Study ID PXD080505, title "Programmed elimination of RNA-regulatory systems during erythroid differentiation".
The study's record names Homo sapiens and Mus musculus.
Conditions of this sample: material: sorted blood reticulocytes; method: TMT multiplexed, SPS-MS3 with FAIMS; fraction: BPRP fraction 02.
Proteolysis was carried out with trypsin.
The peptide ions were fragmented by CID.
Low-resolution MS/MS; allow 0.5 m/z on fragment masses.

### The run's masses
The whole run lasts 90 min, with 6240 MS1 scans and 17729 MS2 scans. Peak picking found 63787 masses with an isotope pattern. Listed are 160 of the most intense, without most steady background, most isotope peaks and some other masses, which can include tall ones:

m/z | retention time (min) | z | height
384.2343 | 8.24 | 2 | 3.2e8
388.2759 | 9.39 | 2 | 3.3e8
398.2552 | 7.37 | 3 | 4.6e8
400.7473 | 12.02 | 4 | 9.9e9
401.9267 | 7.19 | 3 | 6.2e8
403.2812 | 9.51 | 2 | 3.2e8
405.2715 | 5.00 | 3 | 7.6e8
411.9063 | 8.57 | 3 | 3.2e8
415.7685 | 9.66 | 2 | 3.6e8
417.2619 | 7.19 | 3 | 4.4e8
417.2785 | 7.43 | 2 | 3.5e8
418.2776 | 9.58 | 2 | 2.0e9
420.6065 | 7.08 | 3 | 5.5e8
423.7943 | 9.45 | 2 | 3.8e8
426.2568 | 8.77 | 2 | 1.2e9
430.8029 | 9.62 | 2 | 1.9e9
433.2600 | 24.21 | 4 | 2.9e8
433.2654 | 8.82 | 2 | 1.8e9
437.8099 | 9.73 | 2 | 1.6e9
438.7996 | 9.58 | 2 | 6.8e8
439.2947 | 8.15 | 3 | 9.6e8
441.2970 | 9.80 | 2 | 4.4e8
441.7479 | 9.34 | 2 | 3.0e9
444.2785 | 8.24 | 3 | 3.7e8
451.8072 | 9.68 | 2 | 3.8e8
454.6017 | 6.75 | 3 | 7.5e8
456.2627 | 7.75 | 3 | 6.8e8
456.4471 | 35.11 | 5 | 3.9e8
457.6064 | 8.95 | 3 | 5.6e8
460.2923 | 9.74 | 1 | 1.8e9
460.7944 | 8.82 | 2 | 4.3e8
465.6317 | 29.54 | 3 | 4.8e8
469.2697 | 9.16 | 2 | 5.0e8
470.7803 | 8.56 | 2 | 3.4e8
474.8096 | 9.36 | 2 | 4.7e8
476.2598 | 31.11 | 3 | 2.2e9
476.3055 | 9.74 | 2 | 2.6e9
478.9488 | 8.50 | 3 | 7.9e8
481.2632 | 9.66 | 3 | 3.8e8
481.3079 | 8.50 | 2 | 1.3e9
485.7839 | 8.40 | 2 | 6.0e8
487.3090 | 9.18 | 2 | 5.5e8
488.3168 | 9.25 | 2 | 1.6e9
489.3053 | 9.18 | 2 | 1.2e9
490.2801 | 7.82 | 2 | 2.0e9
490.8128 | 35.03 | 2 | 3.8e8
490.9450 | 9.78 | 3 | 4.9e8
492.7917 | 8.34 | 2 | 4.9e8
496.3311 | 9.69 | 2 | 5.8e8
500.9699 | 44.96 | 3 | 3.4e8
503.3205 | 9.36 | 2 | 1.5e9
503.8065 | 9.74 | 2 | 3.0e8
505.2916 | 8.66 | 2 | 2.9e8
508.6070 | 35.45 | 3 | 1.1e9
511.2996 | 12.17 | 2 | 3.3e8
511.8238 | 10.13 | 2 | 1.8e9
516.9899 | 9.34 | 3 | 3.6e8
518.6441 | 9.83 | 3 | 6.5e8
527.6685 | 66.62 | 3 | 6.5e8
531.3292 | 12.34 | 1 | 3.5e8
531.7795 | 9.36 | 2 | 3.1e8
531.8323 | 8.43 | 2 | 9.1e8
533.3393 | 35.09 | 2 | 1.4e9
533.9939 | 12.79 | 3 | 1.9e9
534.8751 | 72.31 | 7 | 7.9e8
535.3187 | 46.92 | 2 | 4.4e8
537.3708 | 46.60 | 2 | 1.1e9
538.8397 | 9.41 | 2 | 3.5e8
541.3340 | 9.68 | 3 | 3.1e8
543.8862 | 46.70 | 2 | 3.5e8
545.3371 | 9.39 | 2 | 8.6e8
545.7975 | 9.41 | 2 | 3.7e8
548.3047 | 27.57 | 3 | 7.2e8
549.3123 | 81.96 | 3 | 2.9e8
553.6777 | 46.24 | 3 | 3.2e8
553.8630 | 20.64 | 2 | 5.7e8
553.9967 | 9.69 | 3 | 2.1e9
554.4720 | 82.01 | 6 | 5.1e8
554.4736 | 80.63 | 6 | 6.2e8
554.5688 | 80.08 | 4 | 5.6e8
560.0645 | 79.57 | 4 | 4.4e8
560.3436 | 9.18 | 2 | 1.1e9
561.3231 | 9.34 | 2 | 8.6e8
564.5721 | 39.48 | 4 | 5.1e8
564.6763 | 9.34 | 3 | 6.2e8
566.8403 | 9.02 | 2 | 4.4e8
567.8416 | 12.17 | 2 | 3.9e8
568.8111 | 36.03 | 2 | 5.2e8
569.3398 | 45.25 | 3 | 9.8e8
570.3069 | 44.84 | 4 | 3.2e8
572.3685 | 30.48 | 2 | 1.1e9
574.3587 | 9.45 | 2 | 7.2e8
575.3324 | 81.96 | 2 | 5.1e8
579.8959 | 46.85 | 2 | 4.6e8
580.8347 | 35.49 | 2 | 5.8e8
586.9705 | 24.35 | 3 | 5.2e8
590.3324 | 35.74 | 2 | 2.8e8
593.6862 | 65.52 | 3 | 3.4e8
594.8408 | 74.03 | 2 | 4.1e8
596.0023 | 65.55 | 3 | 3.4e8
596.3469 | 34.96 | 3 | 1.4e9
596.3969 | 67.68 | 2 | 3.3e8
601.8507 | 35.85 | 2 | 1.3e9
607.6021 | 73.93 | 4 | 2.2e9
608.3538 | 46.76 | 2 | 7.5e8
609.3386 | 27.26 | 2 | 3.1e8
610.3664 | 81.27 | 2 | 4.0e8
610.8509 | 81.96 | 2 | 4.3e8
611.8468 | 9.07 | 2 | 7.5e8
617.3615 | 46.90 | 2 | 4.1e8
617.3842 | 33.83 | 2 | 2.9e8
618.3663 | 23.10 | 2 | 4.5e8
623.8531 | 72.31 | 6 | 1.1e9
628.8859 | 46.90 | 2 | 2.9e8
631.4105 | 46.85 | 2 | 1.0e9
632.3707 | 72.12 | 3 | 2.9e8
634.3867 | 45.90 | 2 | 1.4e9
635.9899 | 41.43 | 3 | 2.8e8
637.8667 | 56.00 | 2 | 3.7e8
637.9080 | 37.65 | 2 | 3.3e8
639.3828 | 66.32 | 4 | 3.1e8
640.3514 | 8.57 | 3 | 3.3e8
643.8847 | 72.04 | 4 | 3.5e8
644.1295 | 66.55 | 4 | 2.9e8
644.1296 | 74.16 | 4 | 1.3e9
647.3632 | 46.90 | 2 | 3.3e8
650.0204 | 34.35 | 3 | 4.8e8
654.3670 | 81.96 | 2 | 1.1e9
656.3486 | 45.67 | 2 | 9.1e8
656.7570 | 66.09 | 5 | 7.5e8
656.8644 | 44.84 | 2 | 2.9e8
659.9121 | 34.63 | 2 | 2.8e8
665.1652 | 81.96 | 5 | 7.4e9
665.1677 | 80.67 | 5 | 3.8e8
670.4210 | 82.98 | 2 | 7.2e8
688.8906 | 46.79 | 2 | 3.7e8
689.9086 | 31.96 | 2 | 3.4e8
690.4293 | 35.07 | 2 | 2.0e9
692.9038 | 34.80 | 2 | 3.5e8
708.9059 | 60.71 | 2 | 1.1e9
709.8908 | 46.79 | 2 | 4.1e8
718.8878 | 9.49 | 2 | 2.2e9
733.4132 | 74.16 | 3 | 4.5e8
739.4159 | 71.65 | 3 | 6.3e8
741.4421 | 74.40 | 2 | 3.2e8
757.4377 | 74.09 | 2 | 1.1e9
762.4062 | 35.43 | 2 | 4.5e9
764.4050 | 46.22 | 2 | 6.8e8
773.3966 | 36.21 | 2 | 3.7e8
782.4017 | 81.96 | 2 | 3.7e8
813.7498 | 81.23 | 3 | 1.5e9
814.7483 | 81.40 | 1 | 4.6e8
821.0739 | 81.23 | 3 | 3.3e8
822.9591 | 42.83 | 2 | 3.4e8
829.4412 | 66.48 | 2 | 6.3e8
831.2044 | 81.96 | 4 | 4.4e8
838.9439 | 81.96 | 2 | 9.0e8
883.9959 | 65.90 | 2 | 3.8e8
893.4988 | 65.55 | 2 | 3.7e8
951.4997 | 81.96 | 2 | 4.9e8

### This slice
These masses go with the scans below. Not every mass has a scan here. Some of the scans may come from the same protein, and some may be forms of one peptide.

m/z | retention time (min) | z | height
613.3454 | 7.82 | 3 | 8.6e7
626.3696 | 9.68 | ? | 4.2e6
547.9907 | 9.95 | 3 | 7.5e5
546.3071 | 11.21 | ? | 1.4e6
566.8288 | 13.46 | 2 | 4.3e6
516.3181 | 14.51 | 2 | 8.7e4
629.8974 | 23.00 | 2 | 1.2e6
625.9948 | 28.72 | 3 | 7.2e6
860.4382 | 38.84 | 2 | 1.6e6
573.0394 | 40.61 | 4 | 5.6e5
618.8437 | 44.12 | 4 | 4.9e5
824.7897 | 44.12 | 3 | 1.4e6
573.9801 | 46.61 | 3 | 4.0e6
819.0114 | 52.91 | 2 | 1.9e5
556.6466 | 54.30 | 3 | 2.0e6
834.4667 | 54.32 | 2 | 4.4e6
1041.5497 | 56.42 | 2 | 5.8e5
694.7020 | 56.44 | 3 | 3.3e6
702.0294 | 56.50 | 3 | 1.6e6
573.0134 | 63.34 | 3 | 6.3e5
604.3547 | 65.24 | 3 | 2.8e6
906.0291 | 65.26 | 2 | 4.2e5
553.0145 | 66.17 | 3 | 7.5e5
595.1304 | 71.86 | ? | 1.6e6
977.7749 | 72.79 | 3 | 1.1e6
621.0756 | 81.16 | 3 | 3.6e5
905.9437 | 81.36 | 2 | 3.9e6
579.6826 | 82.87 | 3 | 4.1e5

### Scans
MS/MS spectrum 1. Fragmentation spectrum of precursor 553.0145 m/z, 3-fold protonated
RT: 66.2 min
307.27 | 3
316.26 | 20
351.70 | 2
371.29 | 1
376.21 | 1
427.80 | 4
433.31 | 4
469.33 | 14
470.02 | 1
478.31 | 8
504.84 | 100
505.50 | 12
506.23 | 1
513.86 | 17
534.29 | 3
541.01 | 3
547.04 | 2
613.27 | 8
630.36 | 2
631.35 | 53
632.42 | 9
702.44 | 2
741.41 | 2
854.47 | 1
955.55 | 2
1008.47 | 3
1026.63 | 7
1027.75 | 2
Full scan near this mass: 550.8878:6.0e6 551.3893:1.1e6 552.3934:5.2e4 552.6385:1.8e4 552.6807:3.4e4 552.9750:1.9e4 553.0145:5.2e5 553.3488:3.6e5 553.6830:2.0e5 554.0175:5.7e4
Rank 1: (tmt)-AVEVLLTAPTGK(tmt) (confidence 99%)
From: DNA helicase B (Helb, Q6NVF4)
Peaks accounted for: 316.26 -> y4^2+; 351.70 -> y5^2+; 376.21 -> y1; 427.80 -> b6^2+; 433.31 -> y2; 469.33 -> b7-18^2+; 478.31 -> b7^2+; 504.84 -> b8-18^2+; 513.86 -> b8^2+; 534.29 -> y3; 613.27 -> y4-18 or b10^2+; 631.35 -> y4; 632.42 -> y4 13C; 702.44 -> y5; 741.41 -> b5; 854.47 -> b6; 955.55 -> b7; 1026.63 -> b8; 1027.75 -> b8 13C

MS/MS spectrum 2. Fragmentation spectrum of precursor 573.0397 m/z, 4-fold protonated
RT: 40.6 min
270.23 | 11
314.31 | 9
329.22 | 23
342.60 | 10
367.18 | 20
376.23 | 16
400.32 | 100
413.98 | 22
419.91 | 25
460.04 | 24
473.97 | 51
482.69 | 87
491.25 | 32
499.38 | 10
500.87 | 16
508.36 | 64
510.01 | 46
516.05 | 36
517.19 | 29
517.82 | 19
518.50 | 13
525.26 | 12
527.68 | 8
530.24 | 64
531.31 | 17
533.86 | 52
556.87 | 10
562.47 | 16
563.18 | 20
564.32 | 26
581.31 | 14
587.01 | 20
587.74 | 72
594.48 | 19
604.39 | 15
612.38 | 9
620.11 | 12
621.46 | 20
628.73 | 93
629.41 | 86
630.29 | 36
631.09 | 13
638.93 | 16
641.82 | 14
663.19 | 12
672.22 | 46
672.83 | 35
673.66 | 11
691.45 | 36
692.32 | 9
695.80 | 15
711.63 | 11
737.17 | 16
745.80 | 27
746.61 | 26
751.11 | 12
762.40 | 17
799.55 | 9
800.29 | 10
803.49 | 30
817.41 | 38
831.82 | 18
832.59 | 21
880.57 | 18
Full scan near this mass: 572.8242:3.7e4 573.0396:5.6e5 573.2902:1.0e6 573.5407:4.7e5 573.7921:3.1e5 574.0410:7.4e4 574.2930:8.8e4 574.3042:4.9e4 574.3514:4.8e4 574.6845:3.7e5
Rank 1: (tmt)-HYPGDFSPEMHASLDK(tmt) (confidence 99%)
From: Globin d1 (Hbq1b, Q3U0A6)
Peaks accounted for: 314.31 -> b3^2+; 342.60 -> b4^2+; 367.18 -> b1; 376.23 -> y1; 400.32 -> b5^2+; 473.97 -> b6^2+; 491.25 -> y2; 510.01 -> b11^3+; 530.24 -> b2; 531.31 -> b2 13C; 533.86 -> b12^3+; 604.39 -> y3; 628.73 -> y9^2+; 672.22 -> y10^2+; 691.45 -> y4; 692.32 -> y4 13C; 695.80 -> b10^2+; 745.80 -> y11^2+; 762.40 -> y5; 803.49 -> y12^2+; 831.82 -> y13^2+; 880.57 -> y14^2+

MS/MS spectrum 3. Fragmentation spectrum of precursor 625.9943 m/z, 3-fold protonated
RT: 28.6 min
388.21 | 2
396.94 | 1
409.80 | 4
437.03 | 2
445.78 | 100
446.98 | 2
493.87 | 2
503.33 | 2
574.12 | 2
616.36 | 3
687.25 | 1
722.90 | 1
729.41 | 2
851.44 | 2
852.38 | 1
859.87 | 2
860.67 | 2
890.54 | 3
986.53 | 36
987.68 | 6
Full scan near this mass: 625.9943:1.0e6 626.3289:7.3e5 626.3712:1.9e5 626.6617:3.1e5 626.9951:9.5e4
Rank 1: (tmt)-RFNQDPC(cam)ILAQER (confidence 99%)
From: Isoform 2 of Butyrophilin-like protein 10 (Btnl10, Q9JK39-2)
Peaks accounted for: 493.87 -> y8^2+; 503.33 -> y4; 574.12 -> b7^2+; 616.36 -> y5; 890.54 -> b5; 986.53 -> y8

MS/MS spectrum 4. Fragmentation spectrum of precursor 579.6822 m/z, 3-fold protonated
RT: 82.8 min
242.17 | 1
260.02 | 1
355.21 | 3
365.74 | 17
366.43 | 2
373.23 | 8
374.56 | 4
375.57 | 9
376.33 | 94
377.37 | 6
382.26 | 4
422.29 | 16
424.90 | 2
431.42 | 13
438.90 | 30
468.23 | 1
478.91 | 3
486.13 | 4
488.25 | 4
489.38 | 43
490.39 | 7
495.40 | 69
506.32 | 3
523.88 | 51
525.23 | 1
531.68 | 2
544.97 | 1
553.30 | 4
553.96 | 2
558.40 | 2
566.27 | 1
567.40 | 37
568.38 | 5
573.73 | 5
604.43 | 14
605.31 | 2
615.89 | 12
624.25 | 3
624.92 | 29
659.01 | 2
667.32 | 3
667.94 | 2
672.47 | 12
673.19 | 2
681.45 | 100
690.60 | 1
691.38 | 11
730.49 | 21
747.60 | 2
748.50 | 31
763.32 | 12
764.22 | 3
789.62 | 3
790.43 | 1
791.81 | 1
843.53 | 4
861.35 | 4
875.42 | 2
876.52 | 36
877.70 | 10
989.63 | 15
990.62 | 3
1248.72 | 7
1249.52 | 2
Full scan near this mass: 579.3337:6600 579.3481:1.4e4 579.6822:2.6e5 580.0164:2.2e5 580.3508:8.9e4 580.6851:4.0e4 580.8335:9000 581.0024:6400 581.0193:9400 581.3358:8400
Rank 1: (tmt)-LYAWLLGSDIK(tmt) (confidence 99%)
From: Protein DOP1B (Dop1b, Q3UHQ6)
Peaks accounted for: 365.74 -> y5-18^2+; 376.33 -> y1; 377.37 -> y1 13C; 422.29 -> y6-18^2+; 431.42 -> y6^2+; 438.90 -> b5^2+; 478.91 -> y7-18^2+; 489.38 -> y2; 490.39 -> y2 13C; 495.40 -> b6^2+; 506.32 -> b2; 523.88 -> b7^2+; 558.40 -> b8-18^2+; 567.40 -> b8^2+; 573.73 -> p-18^3+; 604.43 -> y3; 605.31 -> y3 13C; 615.89 -> b9-18^2+; 624.92 -> b9^2+; 672.47 -> b10-18^2+; 681.45 -> b10^2+; 691.38 -> y4; 730.49 -> y5-18; 748.50 -> y5; 763.32 -> b4; 764.22 -> b4 13C; 843.53 -> y6-18; 876.52 -> b5; 877.70 -> b5 13C; 989.63 -> b6; 990.62 -> b6 13C; 1248.72 -> b9; 1249.52 -> b9 13C

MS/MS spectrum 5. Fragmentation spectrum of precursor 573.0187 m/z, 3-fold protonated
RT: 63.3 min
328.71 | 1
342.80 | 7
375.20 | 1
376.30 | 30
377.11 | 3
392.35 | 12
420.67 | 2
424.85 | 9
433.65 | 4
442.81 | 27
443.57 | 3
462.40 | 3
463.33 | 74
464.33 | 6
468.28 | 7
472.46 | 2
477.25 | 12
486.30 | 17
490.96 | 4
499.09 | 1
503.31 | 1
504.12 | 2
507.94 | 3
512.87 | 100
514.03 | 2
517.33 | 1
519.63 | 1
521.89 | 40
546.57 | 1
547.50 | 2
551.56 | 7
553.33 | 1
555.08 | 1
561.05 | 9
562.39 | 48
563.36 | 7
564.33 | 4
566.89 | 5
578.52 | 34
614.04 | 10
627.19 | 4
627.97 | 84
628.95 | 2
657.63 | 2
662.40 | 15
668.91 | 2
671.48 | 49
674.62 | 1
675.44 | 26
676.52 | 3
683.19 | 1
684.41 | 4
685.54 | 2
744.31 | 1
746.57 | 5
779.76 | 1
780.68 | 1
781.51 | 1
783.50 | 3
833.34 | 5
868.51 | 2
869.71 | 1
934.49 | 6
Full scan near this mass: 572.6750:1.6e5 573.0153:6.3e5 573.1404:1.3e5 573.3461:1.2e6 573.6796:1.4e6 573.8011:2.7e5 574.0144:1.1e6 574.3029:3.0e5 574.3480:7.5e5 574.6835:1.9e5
Rank 1: (tmt)-FLGHVTSALVSK(tmt) (confidence 99%)
From: Globin d1 (Hbq1b, Q3U0A6)
Peaks accounted for: 342.80 -> b4^2+; 376.30 -> y1; 392.35 -> b5^2+; 442.81 -> b6^2+; 462.40 -> a2; 463.33 -> y2; 464.33 -> y2 13C; 477.25 -> b7-18^2+; 486.30 -> b7^2+; 512.87 -> b8-18^2+; 521.89 -> b8^2+; 562.39 -> y3; 563.36 -> y3 13C; 578.52 -> b9^2+; 627.97 -> b10^2+; 675.44 -> y4; 676.52 -> y4 13C; 684.41 -> b4; 685.54 -> b4 13C; 746.57 -> y5; 783.50 -> b5; 934.49 -> y7

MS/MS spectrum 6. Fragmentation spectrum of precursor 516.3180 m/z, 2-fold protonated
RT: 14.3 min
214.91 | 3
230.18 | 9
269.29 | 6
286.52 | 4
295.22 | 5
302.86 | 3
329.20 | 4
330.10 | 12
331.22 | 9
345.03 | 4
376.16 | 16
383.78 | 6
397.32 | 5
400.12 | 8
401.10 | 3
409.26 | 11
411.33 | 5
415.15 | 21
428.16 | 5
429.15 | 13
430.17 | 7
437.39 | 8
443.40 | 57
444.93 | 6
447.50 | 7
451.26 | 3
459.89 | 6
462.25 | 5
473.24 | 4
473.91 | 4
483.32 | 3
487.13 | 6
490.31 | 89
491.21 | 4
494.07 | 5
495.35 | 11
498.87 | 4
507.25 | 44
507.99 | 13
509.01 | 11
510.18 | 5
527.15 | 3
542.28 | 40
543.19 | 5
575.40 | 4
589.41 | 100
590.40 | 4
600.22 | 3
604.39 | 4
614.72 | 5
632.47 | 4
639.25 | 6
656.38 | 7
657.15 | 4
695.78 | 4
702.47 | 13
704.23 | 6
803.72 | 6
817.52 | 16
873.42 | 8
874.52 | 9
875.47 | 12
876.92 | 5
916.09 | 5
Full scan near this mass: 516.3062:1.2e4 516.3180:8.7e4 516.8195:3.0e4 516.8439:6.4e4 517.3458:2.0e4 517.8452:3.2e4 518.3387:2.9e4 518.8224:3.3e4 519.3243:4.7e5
Rank 1: ITDIVNK(tmt) (confidence 99%)
From: Ral GTPase-activating protein subunit beta (Ralgapb, Q8BQZ4)
Peaks accounted for: 330.10 -> b3; 376.16 -> y1; 409.26 -> y5^2+; 443.40 -> b4; 490.31 -> y2; 491.21 -> y2 13C; 507.25 -> p-18^2+; 542.28 -> b5; 543.19 -> b5 13C; 589.41 -> y3; 590.40 -> y3 13C; 639.25 -> b6-17; 656.38 -> b6; 702.47 -> y4; 817.52 -> y5

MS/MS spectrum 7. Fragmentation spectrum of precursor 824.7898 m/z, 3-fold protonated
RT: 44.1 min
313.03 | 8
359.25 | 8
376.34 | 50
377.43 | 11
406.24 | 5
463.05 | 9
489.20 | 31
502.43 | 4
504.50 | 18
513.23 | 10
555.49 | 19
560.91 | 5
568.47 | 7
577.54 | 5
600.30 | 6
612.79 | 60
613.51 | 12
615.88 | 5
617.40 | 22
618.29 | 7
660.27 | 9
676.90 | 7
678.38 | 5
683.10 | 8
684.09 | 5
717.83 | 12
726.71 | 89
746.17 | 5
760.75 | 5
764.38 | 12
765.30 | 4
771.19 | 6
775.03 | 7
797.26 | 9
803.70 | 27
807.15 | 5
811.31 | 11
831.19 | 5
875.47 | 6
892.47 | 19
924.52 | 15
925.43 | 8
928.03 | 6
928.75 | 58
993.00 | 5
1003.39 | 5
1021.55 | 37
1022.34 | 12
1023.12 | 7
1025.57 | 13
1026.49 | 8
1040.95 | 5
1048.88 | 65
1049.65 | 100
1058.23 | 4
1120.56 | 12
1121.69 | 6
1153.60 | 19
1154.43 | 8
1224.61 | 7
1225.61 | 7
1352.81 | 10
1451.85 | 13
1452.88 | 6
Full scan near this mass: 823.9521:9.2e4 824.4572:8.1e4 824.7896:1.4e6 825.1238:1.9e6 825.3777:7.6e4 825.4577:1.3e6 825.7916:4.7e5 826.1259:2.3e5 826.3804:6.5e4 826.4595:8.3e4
Rank 1: (tmt)-EPVQQLTQAQVEQM(ox)QLK(tmt) (confidence 99%)
From: Spermidine synthase (Srm, Q64674)
Peaks accounted for: 359.25 -> b1 or y1-17; 376.34 -> y1; 377.43 -> y1 13C; 463.05 -> b6^2+; 489.20 -> y2; 555.49 -> b3; 560.91 -> y7^2+; 568.47 -> b8-18^2+; 577.54 -> b8^2+; 600.30 -> y3-17; 612.79 -> b9^2+; 615.88 -> y8-18^2+; 617.40 -> y3; 618.29 -> y3 13C; 660.27 -> y9^2+; 676.90 -> b10^2+; 726.71 -> b11^2+; 764.38 -> y4; 765.30 -> y4 13C; 775.03 -> y11^2+; 811.31 -> b5; 875.47 -> y5-17; 892.47 -> y5; 924.52 -> b6; 925.43 -> b6 13C; 928.75 -> b14^2+; 1021.55 -> y6; 1025.57 -> b7; 1026.49 -> b7 13C; 1048.88 -> b16^2+; 1120.56 -> y7; 1121.69 -> y7 13C; 1153.60 -> b8; 1154.43 -> b8 13C; 1224.61 -> b9; 1352.81 -> b10; 1451.85 -> b11; 1452.88 -> b11 13C

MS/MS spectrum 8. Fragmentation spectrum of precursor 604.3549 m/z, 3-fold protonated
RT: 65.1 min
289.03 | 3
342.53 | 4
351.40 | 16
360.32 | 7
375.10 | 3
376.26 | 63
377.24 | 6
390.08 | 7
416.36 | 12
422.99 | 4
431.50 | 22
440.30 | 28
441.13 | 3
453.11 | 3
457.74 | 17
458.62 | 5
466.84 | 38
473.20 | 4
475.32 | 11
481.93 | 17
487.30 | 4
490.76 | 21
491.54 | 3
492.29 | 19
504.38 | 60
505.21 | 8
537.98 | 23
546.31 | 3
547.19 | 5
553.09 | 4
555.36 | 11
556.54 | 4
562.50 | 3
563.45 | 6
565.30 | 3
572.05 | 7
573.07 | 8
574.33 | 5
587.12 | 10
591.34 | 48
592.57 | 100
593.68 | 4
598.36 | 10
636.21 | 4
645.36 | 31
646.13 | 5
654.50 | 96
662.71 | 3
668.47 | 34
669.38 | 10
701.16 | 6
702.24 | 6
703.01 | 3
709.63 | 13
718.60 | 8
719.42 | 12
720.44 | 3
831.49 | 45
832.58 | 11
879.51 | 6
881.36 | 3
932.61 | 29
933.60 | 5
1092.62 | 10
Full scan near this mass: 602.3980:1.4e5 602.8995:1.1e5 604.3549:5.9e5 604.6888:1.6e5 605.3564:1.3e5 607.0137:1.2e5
Rank 1: (tmt)-IVLLYTC(cam)QSQK(tmt) (confidence 99%)
From: Atypical chemokine receptor 1 (Ackr1, A0A0R4J0J4)
Peaks accounted for: 360.32 -> y4^2+; 376.26 -> y1; 377.24 -> y1 13C; 416.36 -> b5^2+; 440.30 -> y5^2+; 457.74 -> b6-18^2+; 466.84 -> b6^2+; 481.93 -> y6-18^2+; 487.30 -> y2-17; 490.76 -> y6^2+; 504.38 -> y2; 505.21 -> y2 13C; 537.98 -> b7-18^2+; 555.36 -> b3; 556.54 -> b3 13C; 574.33 -> y3-17; 591.34 -> y3; 598.36 -> p-18^3+; 645.36 -> b9-18^2+; 654.50 -> b9^2+; 668.47 -> b4; 669.38 -> b4 13C; 709.63 -> b10-18^2+; 718.60 -> b10^2+; 719.42 -> y4; 720.44 -> y4 13C; 831.49 -> b5; 832.58 -> b5 13C; 879.51 -> y5; 932.61 -> b6; 933.60 -> b6 13C; 1092.62 -> b7

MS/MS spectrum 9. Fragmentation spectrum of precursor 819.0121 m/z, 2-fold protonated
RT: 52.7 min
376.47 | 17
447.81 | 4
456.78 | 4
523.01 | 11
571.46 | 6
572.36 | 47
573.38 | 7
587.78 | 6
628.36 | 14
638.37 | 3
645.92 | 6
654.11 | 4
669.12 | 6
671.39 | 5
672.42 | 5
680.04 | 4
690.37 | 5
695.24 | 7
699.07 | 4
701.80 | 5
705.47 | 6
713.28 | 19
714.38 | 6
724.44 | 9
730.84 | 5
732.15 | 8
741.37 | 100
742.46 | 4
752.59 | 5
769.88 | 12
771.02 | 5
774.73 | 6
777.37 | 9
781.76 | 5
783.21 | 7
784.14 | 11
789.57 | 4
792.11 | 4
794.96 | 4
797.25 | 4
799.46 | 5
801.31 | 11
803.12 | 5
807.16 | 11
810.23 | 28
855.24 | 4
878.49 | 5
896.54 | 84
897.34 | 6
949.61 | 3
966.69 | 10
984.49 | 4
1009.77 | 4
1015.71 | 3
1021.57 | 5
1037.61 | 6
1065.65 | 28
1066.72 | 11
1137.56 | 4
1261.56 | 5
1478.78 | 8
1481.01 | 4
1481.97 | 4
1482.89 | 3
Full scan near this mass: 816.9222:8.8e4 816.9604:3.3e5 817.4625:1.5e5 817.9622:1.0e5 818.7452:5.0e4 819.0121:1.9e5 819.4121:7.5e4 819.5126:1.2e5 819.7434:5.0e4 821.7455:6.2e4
Rank 1: (tmt)-LNNGIPQVPVK(tmt) (confidence 99%)
From: 3'-5' RNA helicase YTHDC2 (Ythdc2, B2RR83)
Peaks accounted for: 376.47 -> y1; 571.46 -> b3; 572.36 -> y3; 573.38 -> y3 13C; 628.36 -> b4; 671.39 -> y4; 724.44 -> b5-17; 741.37 -> b5; 742.46 -> b5 13C; 799.46 -> y5; 810.23 -> p-18^2+; 896.54 -> y6; 949.61 -> b7-17; 966.69 -> b7; 1009.77 -> y7; 1037.61 -> a8; 1065.65 -> b8; 1066.72 -> y8

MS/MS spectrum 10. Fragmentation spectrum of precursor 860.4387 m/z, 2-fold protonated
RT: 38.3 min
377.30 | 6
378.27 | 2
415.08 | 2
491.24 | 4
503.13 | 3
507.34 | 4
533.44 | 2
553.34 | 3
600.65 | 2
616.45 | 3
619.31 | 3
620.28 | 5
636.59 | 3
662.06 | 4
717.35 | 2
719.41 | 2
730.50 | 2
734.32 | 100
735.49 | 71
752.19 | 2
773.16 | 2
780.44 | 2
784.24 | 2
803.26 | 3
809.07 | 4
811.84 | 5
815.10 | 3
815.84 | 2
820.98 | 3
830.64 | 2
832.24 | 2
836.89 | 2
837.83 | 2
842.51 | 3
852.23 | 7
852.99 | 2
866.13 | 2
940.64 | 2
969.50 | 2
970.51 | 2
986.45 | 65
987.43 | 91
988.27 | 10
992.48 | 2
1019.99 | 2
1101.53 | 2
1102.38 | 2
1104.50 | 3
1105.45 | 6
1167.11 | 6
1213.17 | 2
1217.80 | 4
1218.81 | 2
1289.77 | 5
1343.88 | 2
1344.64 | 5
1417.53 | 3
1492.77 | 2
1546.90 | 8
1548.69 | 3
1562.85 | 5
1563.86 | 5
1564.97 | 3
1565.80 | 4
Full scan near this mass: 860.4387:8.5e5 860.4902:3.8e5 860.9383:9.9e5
Relative to scan 3, the neutral mass is about 156.10 Da lighter. Recurring here: scan 3's y4, y5 and y8. Moved by the same mass: that scan's b5 to 734.32 (b4 here).
Rank 1: (tmt)-FNQDPC(cam)ILAQER (confidence 98%)
From: Isoform 2 of Butyrophilin-like protein 10 (Btnl10, Q9JK39-2)
Peaks accounted for: 377.30 -> b1; 491.24 -> b2; 503.13 -> y4; 616.45 -> y5; 619.31 -> b3; 717.35 -> b4-17; 734.32 -> b4; 969.50 -> y8-17; 986.45 -> y8; 1101.53 -> y9; 1104.50 -> b7

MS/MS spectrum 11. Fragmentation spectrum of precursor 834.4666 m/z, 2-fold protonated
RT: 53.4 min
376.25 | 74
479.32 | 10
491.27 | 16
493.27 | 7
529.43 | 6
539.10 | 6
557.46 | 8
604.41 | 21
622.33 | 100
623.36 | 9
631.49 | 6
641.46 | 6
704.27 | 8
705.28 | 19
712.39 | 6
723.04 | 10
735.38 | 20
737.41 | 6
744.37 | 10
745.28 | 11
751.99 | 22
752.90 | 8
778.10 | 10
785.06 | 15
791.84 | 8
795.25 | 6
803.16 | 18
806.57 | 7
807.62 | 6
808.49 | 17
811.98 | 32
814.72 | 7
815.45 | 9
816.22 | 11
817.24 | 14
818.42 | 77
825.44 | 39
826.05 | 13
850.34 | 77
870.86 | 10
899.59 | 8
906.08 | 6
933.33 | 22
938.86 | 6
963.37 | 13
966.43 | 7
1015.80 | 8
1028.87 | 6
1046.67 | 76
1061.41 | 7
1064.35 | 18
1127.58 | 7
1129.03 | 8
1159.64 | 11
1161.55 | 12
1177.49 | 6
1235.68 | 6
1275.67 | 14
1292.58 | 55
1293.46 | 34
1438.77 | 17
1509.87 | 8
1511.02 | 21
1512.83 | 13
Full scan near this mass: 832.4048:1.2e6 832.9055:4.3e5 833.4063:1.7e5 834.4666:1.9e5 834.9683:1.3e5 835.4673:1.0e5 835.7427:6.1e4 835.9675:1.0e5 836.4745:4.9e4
Rank 1: (tmt)-YNDIDLTIDK(tmt) (confidence 99%)
From: Glutamate--cysteine ligase catalytic subunit (Gclc, P97494)
Peaks accounted for: 376.25 -> y1; 479.32 -> a2; 491.27 -> y2; 604.41 -> y3; 622.33 -> b3; 623.36 -> b3 13C; 705.28 -> y4; 735.38 -> b4; 818.42 -> y5; 825.44 -> p-18^2+; 850.34 -> b5; 933.33 -> y6; 963.37 -> b6; 1046.67 -> y7; 1064.35 -> b7; 1159.64 -> b8-18; 1161.55 -> y8; 1177.49 -> b8; 1275.67 -> y9; 1292.58 -> b9; 1293.46 -> b9 13C

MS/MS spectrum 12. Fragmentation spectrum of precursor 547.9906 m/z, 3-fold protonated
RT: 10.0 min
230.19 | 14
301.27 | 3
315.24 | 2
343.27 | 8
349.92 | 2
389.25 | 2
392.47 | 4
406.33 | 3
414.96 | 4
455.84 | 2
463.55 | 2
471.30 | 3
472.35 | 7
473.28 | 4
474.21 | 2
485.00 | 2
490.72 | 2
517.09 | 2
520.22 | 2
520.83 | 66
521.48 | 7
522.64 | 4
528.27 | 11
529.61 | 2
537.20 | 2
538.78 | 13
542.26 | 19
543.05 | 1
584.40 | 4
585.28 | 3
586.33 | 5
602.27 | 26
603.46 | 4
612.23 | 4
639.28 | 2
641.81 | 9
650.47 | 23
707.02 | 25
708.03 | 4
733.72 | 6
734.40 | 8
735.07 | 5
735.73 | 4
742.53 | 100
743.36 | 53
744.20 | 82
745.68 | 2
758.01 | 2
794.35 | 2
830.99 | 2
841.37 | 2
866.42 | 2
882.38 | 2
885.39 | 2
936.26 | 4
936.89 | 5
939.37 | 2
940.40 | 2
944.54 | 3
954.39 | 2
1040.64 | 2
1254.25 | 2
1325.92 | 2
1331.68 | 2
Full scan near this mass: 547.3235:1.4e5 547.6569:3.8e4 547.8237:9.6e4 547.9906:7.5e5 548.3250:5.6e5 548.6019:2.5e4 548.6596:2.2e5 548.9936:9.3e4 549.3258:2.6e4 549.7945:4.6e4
Rank 1: VEMLRLSLARNLAR (confidence 90%)
From: Nuclear pore complex protein Nup85 (NUP85, Q9BW27, Homo sapiens)
Peaks accounted for: 406.33 -> b7-18^2+; 542.26 -> p-18^3+; 641.81 -> y11^2+; 734.40 -> b13^2+; 742.53 -> b6; 743.36 -> b6 13C

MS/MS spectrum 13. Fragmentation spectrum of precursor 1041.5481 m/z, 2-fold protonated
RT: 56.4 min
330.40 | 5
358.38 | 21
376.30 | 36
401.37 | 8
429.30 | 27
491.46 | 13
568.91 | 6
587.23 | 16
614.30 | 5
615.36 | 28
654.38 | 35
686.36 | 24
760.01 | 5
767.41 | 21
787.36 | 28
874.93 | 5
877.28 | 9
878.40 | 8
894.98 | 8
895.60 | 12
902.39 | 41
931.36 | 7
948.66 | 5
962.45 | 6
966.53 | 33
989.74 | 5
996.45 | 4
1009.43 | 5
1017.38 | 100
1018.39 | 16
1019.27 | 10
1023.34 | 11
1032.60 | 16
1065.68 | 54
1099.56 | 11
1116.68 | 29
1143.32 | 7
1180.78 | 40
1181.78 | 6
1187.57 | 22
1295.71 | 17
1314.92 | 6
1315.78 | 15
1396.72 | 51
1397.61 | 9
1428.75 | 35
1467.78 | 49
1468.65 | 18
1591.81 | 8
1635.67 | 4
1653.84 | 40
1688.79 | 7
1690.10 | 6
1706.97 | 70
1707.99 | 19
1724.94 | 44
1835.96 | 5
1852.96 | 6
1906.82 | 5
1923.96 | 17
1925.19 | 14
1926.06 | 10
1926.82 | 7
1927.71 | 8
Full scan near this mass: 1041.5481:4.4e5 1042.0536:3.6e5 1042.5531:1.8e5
Rank 1: (tmt)-QAWATDDVAQIYDK(tmt) (confidence 99%)
From: CCR4-NOT transcription complex subunit 1 (Cnot1, Q6ZQ08)
Peaks accounted for: 330.40 -> a1; 358.38 -> b1 or y1-18; 376.30 -> y1; 401.37 -> a2; 429.30 -> b2; 491.46 -> y2; 587.23 -> a3; 615.36 -> b3; 654.38 -> y3; 686.36 -> b4; 767.41 -> y4; 787.36 -> b5; 895.60 -> y5; 902.39 -> b6; 948.66 -> y6-18; 966.53 -> y6; 1017.38 -> b7; 1018.39 -> b7 13C; 1032.60 -> p-18^2+; 1065.68 -> y7; 1099.56 -> b8-17; 1116.68 -> b8; 1180.78 -> y8; 1181.78 -> y8 13C; 1187.57 -> b9; 1295.71 -> y9; 1315.78 -> b10; 1396.72 -> y10; 1397.61 -> y10 13C; 1428.75 -> b11; 1467.78 -> y11; 1468.65 -> y11 13C; 1591.81 -> b12; 1653.84 -> y12; 1688.79 -> b13-18; 1706.97 -> b13; 1707.99 -> b13 13C; 1724.94 -> y13

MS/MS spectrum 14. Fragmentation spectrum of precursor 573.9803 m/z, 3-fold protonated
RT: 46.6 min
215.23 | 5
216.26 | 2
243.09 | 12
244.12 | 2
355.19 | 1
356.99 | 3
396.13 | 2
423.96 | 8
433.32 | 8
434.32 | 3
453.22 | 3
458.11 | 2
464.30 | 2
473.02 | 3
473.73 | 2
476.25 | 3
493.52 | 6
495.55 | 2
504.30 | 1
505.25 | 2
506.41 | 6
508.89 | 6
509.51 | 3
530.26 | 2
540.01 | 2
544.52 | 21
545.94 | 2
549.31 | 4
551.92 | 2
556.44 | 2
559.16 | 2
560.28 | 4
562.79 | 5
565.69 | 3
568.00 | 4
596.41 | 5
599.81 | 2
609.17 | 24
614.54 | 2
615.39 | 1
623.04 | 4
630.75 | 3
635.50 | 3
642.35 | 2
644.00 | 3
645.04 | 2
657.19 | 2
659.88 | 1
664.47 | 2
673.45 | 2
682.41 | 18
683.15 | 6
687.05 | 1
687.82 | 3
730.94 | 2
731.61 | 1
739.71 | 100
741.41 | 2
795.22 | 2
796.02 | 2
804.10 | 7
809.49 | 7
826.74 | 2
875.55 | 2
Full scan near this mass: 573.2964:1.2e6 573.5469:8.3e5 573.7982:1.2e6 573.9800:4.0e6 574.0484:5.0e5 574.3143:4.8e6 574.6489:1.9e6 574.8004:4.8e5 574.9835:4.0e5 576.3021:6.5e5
Rank 1: LENFEAAVHLYGK(tmt) (confidence 99%)
From: Small glutamine-rich tetratricopeptide repeat-containing protein alpha (Sgta, Q8BJU0)
Peaks accounted for: 215.23 -> a2; 243.09 -> b2; 433.32 -> y2; 434.32 -> y2 13C; 506.41 -> b9^2+; 508.89 -> y7^2+; 544.52 -> y8^2+; 562.79 -> b10^2+; 596.41 -> y3; 609.17 -> y9^2+; 682.41 -> y10^2+; 739.71 -> y11^2+; 804.10 -> y12^2+

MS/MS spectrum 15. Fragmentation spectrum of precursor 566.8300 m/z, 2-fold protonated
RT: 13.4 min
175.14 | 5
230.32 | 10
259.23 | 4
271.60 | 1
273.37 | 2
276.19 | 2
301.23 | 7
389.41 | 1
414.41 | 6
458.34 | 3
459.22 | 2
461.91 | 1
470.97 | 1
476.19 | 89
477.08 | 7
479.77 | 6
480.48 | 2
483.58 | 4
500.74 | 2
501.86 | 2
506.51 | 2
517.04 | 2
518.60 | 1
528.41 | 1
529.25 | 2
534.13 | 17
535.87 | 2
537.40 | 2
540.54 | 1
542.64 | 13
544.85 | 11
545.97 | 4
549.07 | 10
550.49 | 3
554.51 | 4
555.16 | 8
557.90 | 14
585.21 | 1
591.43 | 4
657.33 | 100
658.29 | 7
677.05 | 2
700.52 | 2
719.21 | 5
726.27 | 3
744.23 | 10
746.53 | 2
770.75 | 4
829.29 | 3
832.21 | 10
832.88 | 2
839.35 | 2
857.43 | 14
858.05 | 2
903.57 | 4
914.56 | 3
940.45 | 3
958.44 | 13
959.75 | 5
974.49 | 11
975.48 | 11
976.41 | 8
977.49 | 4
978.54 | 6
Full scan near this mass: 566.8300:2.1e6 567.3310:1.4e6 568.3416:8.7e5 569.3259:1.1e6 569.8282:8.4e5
Rank 1: (tmt)-ALQDTTVR (confidence 70%) or (tmt)-ALQDTVTR (confidence 10%)
From: Protein ITPRID1 (ITPRID1, Q6ZRS4, Homo sapiens), if the peptide is right
Peaks accounted for (first sequence): 175.14 -> y1; 301.23 -> b1; 414.41 -> b2; 458.34 -> y4-18; 476.19 -> y4; 477.08 -> y4 13C; 557.90 -> p-18^2+; 591.43 -> y5; 657.33 -> b4; 658.29 -> b4 13C; 719.21 -> y6; 832.21 -> y7; 940.45 -> b7-18; 958.44 -> b7

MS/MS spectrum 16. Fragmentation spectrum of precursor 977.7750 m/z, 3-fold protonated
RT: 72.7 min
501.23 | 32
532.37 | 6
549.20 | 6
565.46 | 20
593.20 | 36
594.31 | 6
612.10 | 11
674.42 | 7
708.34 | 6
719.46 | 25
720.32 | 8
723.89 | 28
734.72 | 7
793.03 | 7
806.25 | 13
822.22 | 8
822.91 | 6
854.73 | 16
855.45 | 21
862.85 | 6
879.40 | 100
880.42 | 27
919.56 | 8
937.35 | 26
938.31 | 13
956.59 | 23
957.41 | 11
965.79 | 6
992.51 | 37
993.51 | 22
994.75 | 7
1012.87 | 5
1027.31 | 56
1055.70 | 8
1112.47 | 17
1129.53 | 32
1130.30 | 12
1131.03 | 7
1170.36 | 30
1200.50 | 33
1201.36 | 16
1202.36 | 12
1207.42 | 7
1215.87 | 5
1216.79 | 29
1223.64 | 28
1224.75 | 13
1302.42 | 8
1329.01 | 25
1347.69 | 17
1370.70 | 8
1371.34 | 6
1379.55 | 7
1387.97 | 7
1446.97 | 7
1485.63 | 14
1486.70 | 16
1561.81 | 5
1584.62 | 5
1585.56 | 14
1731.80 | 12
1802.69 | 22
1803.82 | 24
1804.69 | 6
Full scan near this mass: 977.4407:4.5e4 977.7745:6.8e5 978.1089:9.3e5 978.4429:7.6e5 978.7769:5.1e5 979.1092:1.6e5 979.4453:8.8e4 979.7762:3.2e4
Rank 1: (tmt)-VGDSMSMGNDFDVFAHIGNDTSETR (confidence 99%)
From: Protein-glutamine gamma-glutamyltransferase 2 (Tgm2, P21981)
Peaks accounted for: 501.23 -> b3; 565.46 -> y10^2+; 593.20 -> y5; 594.31 -> y5 13C; 674.42 -> y12^2+; 708.34 -> y6; 719.46 -> b5; 720.32 -> b5 13C; 723.89 -> y13^2+; 793.03 -> b13^2+; 806.25 -> b6; 822.22 -> y7; 854.73 -> y15^2+; 879.40 -> y8; 880.42 -> y8 13C; 919.56 -> b7-18; 937.35 -> b7; 938.31 -> b7 13C; 992.51 -> y9; 993.51 -> y9 13C; 1027.31 -> b17^2+; 1055.70 -> b18^2+; 1112.47 -> b19^2+ or y10-17; 1129.53 -> y10; 1170.36 -> b20^2+; 1200.50 -> y11; 1201.36 -> y11 13C; 1215.87 -> y22^2+; 1223.64 -> b10; 1224.75 -> b10 13C; 1302.42 -> y24^2+; 1329.01 -> b23^2+; 1347.69 -> y12; 1485.63 -> b12; 1486.70 -> b12 13C; 1561.81 -> y14; 1584.62 -> b13; 1731.80 -> b14; 1802.69 -> b15; 1803.82 -> b15 13C

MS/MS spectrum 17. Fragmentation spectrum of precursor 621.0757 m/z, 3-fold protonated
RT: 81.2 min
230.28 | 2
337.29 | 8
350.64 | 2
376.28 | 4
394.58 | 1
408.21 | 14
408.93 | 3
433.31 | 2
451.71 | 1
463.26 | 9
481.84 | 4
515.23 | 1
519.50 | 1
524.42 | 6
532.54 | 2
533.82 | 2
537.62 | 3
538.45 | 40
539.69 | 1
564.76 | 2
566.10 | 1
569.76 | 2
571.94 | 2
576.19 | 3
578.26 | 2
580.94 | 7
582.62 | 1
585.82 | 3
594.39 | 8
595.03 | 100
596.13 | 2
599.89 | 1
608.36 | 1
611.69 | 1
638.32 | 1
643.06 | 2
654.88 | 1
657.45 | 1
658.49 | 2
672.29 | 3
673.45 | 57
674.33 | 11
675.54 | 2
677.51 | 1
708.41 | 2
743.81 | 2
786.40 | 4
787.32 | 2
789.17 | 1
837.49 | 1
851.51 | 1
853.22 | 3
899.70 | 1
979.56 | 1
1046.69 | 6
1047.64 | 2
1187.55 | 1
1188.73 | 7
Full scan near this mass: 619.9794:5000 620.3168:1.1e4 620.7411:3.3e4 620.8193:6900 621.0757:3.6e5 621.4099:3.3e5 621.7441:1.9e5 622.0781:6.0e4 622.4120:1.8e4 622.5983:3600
Rank 1: (tmt)-K(tmt)LDFLIPLSK(tmt) (confidence 99%)
From: Glutamate--cysteine ligase catalytic subunit (Gclc, P97494)
Peaks accounted for: 337.29 -> y4^2+; 376.28 -> y1; 408.21 -> b3^2+; 463.26 -> y2; 481.84 -> b4^2+; 538.45 -> b5^2+; 585.82 -> b6-18^2+; 595.03 -> b6^2+; 673.45 -> y4; 674.33 -> y4 13C; 786.40 -> y5; 787.32 -> y5 13C; 1046.69 -> y7; 1047.64 -> y7 13C; 1188.73 -> b6

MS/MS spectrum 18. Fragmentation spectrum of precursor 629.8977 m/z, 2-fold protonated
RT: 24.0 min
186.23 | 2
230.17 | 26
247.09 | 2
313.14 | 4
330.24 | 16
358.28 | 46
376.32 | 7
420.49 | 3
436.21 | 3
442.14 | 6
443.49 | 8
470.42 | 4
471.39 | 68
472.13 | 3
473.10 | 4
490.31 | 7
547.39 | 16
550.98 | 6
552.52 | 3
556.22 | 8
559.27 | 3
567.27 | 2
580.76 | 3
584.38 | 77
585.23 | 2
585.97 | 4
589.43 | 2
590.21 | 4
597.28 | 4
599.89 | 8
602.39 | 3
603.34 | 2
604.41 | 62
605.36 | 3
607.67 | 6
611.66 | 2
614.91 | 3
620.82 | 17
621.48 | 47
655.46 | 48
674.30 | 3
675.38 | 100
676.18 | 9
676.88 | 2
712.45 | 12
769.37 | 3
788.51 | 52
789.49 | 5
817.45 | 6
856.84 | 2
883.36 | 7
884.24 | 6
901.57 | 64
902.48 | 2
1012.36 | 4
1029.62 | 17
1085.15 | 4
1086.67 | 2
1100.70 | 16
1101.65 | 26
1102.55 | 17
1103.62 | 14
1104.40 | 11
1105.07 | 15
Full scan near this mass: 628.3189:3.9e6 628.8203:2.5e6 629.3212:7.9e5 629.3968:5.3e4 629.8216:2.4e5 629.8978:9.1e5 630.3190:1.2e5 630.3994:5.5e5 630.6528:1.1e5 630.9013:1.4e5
Rank 1: (tmt)-QLIAGGNK(tmt) (confidence 99%)
From: Phosphopentomutase (Pgm2, Q7TSV4)
Peaks accounted for: 330.24 -> a1; 358.28 -> b1; 376.32 -> y1; 443.49 -> a2; 471.39 -> b2; 490.31 -> y2; 547.39 -> y3; 584.38 -> b3; 585.23 -> b3 13C; 604.41 -> y4; 605.36 -> y4 13C; 620.82 -> p-18^2+; 655.46 -> b4; 675.38 -> y5; 676.18 -> y5 13C; 712.45 -> b5; 769.37 -> b6; 788.51 -> y6; 789.49 -> y6 13C; 901.57 -> y7; 902.48 -> y7 13C

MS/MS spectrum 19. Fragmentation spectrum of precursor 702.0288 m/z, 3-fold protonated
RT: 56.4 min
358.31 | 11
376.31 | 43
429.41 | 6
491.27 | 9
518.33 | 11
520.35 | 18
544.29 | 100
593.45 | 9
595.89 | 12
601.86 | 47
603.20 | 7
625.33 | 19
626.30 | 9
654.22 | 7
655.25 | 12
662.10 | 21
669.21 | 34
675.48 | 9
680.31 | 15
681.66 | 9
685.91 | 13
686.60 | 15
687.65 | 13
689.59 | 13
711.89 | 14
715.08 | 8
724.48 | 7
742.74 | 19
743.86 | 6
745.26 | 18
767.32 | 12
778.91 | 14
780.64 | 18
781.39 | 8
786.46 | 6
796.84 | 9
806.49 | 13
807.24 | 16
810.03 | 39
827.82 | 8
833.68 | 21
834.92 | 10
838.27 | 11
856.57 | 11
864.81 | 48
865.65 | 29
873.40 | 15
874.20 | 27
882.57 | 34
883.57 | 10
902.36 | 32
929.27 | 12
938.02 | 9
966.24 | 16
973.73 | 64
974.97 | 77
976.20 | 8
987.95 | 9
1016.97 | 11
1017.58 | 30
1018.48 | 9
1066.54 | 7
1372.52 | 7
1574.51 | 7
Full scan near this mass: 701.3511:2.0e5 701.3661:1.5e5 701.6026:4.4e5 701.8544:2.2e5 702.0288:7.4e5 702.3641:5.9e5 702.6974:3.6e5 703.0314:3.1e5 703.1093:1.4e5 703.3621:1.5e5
Rank 1: unidentified

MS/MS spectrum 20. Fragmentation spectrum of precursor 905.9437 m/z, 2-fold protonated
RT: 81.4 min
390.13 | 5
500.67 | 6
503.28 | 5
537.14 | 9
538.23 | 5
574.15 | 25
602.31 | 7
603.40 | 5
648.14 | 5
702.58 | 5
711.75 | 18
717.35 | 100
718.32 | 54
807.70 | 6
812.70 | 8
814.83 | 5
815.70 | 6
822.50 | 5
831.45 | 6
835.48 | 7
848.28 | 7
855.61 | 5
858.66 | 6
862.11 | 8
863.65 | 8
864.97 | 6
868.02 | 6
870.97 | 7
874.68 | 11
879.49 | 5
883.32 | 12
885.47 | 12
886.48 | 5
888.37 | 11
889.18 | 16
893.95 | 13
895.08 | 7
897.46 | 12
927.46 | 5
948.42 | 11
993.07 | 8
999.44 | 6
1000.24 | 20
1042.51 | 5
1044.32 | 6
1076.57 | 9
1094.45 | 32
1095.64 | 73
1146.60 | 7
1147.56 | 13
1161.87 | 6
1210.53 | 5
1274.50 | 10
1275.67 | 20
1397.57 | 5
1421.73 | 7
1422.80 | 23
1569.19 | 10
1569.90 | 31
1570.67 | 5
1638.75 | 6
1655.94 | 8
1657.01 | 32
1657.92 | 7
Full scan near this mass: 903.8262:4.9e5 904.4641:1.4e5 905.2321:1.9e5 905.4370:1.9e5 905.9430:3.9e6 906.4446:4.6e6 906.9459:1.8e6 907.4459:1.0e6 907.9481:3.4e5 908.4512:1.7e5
Rank 1: (tmt)-LC(cam)VDPANFQFFSH (confidence 99%)
From: Globin d1 (Hbq1b, Q3U0A6)
Peaks accounted for: 390.13 -> y3; 503.28 -> b2; 537.14 -> y4; 574.15 -> a3; 602.31 -> b3; 648.14 -> y5-17; 717.35 -> b4; 718.32 -> b4 13C; 885.47 -> b6; 886.48 -> b6 13C; 999.44 -> b7; 1076.57 -> y9-18; 1094.45 -> y9; 1146.60 -> b8; 1274.50 -> b9; 1421.73 -> b10; 1638.75 -> b12-17; 1655.94 -> b12

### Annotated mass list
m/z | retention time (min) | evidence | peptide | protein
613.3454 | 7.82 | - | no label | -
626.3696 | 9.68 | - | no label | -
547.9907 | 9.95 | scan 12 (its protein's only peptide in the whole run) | VEMLRLSLARNLAR | NUP85 (rests on one peptide)
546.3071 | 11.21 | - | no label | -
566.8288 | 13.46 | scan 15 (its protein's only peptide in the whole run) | (tmt)-ALQDTTVR (uncertain) | ITPRID1, if the peptide is right (rests on one peptide)
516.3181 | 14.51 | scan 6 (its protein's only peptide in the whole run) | ITDIVNK(tmt) | Ralgapb (rests on one peptide)
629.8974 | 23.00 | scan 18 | (tmt)-QLIAGGNK(tmt) | Pgm2
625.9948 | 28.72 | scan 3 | (tmt)-RFNQDPC(cam)ILAQER | Btnl10
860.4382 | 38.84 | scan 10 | (tmt)-FNQDPC(cam)ILAQER | Btnl10
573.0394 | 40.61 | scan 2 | (tmt)-HYPGDFSPEMHASLDK(tmt) | Hbq1b
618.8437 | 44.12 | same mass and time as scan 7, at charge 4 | (tmt)-EPVQQLTQAQVEQM(ox)QLK(tmt) | Srm
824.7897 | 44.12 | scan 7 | (tmt)-EPVQQLTQAQVEQM(ox)QLK(tmt) | Srm
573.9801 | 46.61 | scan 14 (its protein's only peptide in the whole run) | LENFEAAVHLYGK(tmt) | Sgta (rests on one peptide)
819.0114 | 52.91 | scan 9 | (tmt)-LNNGIPQVPVK(tmt) | Ythdc2
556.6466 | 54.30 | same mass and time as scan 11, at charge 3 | (tmt)-YNDIDLTIDK(tmt) | Gclc
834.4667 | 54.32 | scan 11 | (tmt)-YNDIDLTIDK(tmt) | Gclc
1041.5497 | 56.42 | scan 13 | (tmt)-QAWATDDVAQIYDK(tmt) | Cnot1
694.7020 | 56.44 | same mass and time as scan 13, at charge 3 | (tmt)-QAWATDDVAQIYDK(tmt) | Cnot1
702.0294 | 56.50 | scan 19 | no label | -
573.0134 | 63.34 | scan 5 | (tmt)-FLGHVTSALVSK(tmt) | Hbq1b
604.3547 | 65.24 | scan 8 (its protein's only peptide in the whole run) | (tmt)-IVLLYTC(cam)QSQK(tmt) | Ackr1 (rests on one peptide)
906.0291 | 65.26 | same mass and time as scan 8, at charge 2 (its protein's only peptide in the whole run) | (tmt)-IVLLYTC(cam)QSQK(tmt) | Ackr1 (rests on one peptide)
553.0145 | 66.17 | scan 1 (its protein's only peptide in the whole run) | (tmt)-AVEVLLTAPTGK(tmt) | Helb (rests on one peptide)
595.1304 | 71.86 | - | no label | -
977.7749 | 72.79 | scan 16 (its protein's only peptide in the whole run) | (tmt)-VGDSMSMGNDFDVFAHIGNDTSETR | Tgm2 (rests on one peptide)
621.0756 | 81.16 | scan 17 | (tmt)-K(tmt)LDFLIPLSK(tmt) | Gclc
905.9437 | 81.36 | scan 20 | (tmt)-LC(cam)VDPANFQFFSH | Hbq1b
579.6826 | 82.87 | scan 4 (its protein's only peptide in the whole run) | (tmt)-LYAWLLGSDIK(tmt) | Dop1b (rests on one peptide)

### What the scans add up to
- Scans 2, 5 and 20: 3 peptides of Globin d1 (Hbq1b, Q3U0A6). These scans cover residues 92-104 and 113-140 of its 142 residues.
- Scans 3 and 10: 2 peptides of Isoform 2 of Butyrophilin-like protein 10 (Btnl10, Q9JK39-2). These scans cover residues 338-350 of its 492 residues.
- Scans 11 and 17: 2 peptides of Glutamate--cysteine ligase catalytic subunit (Gclc, P97494). These scans cover residues 343-352 and 456-465 of its 637 residues.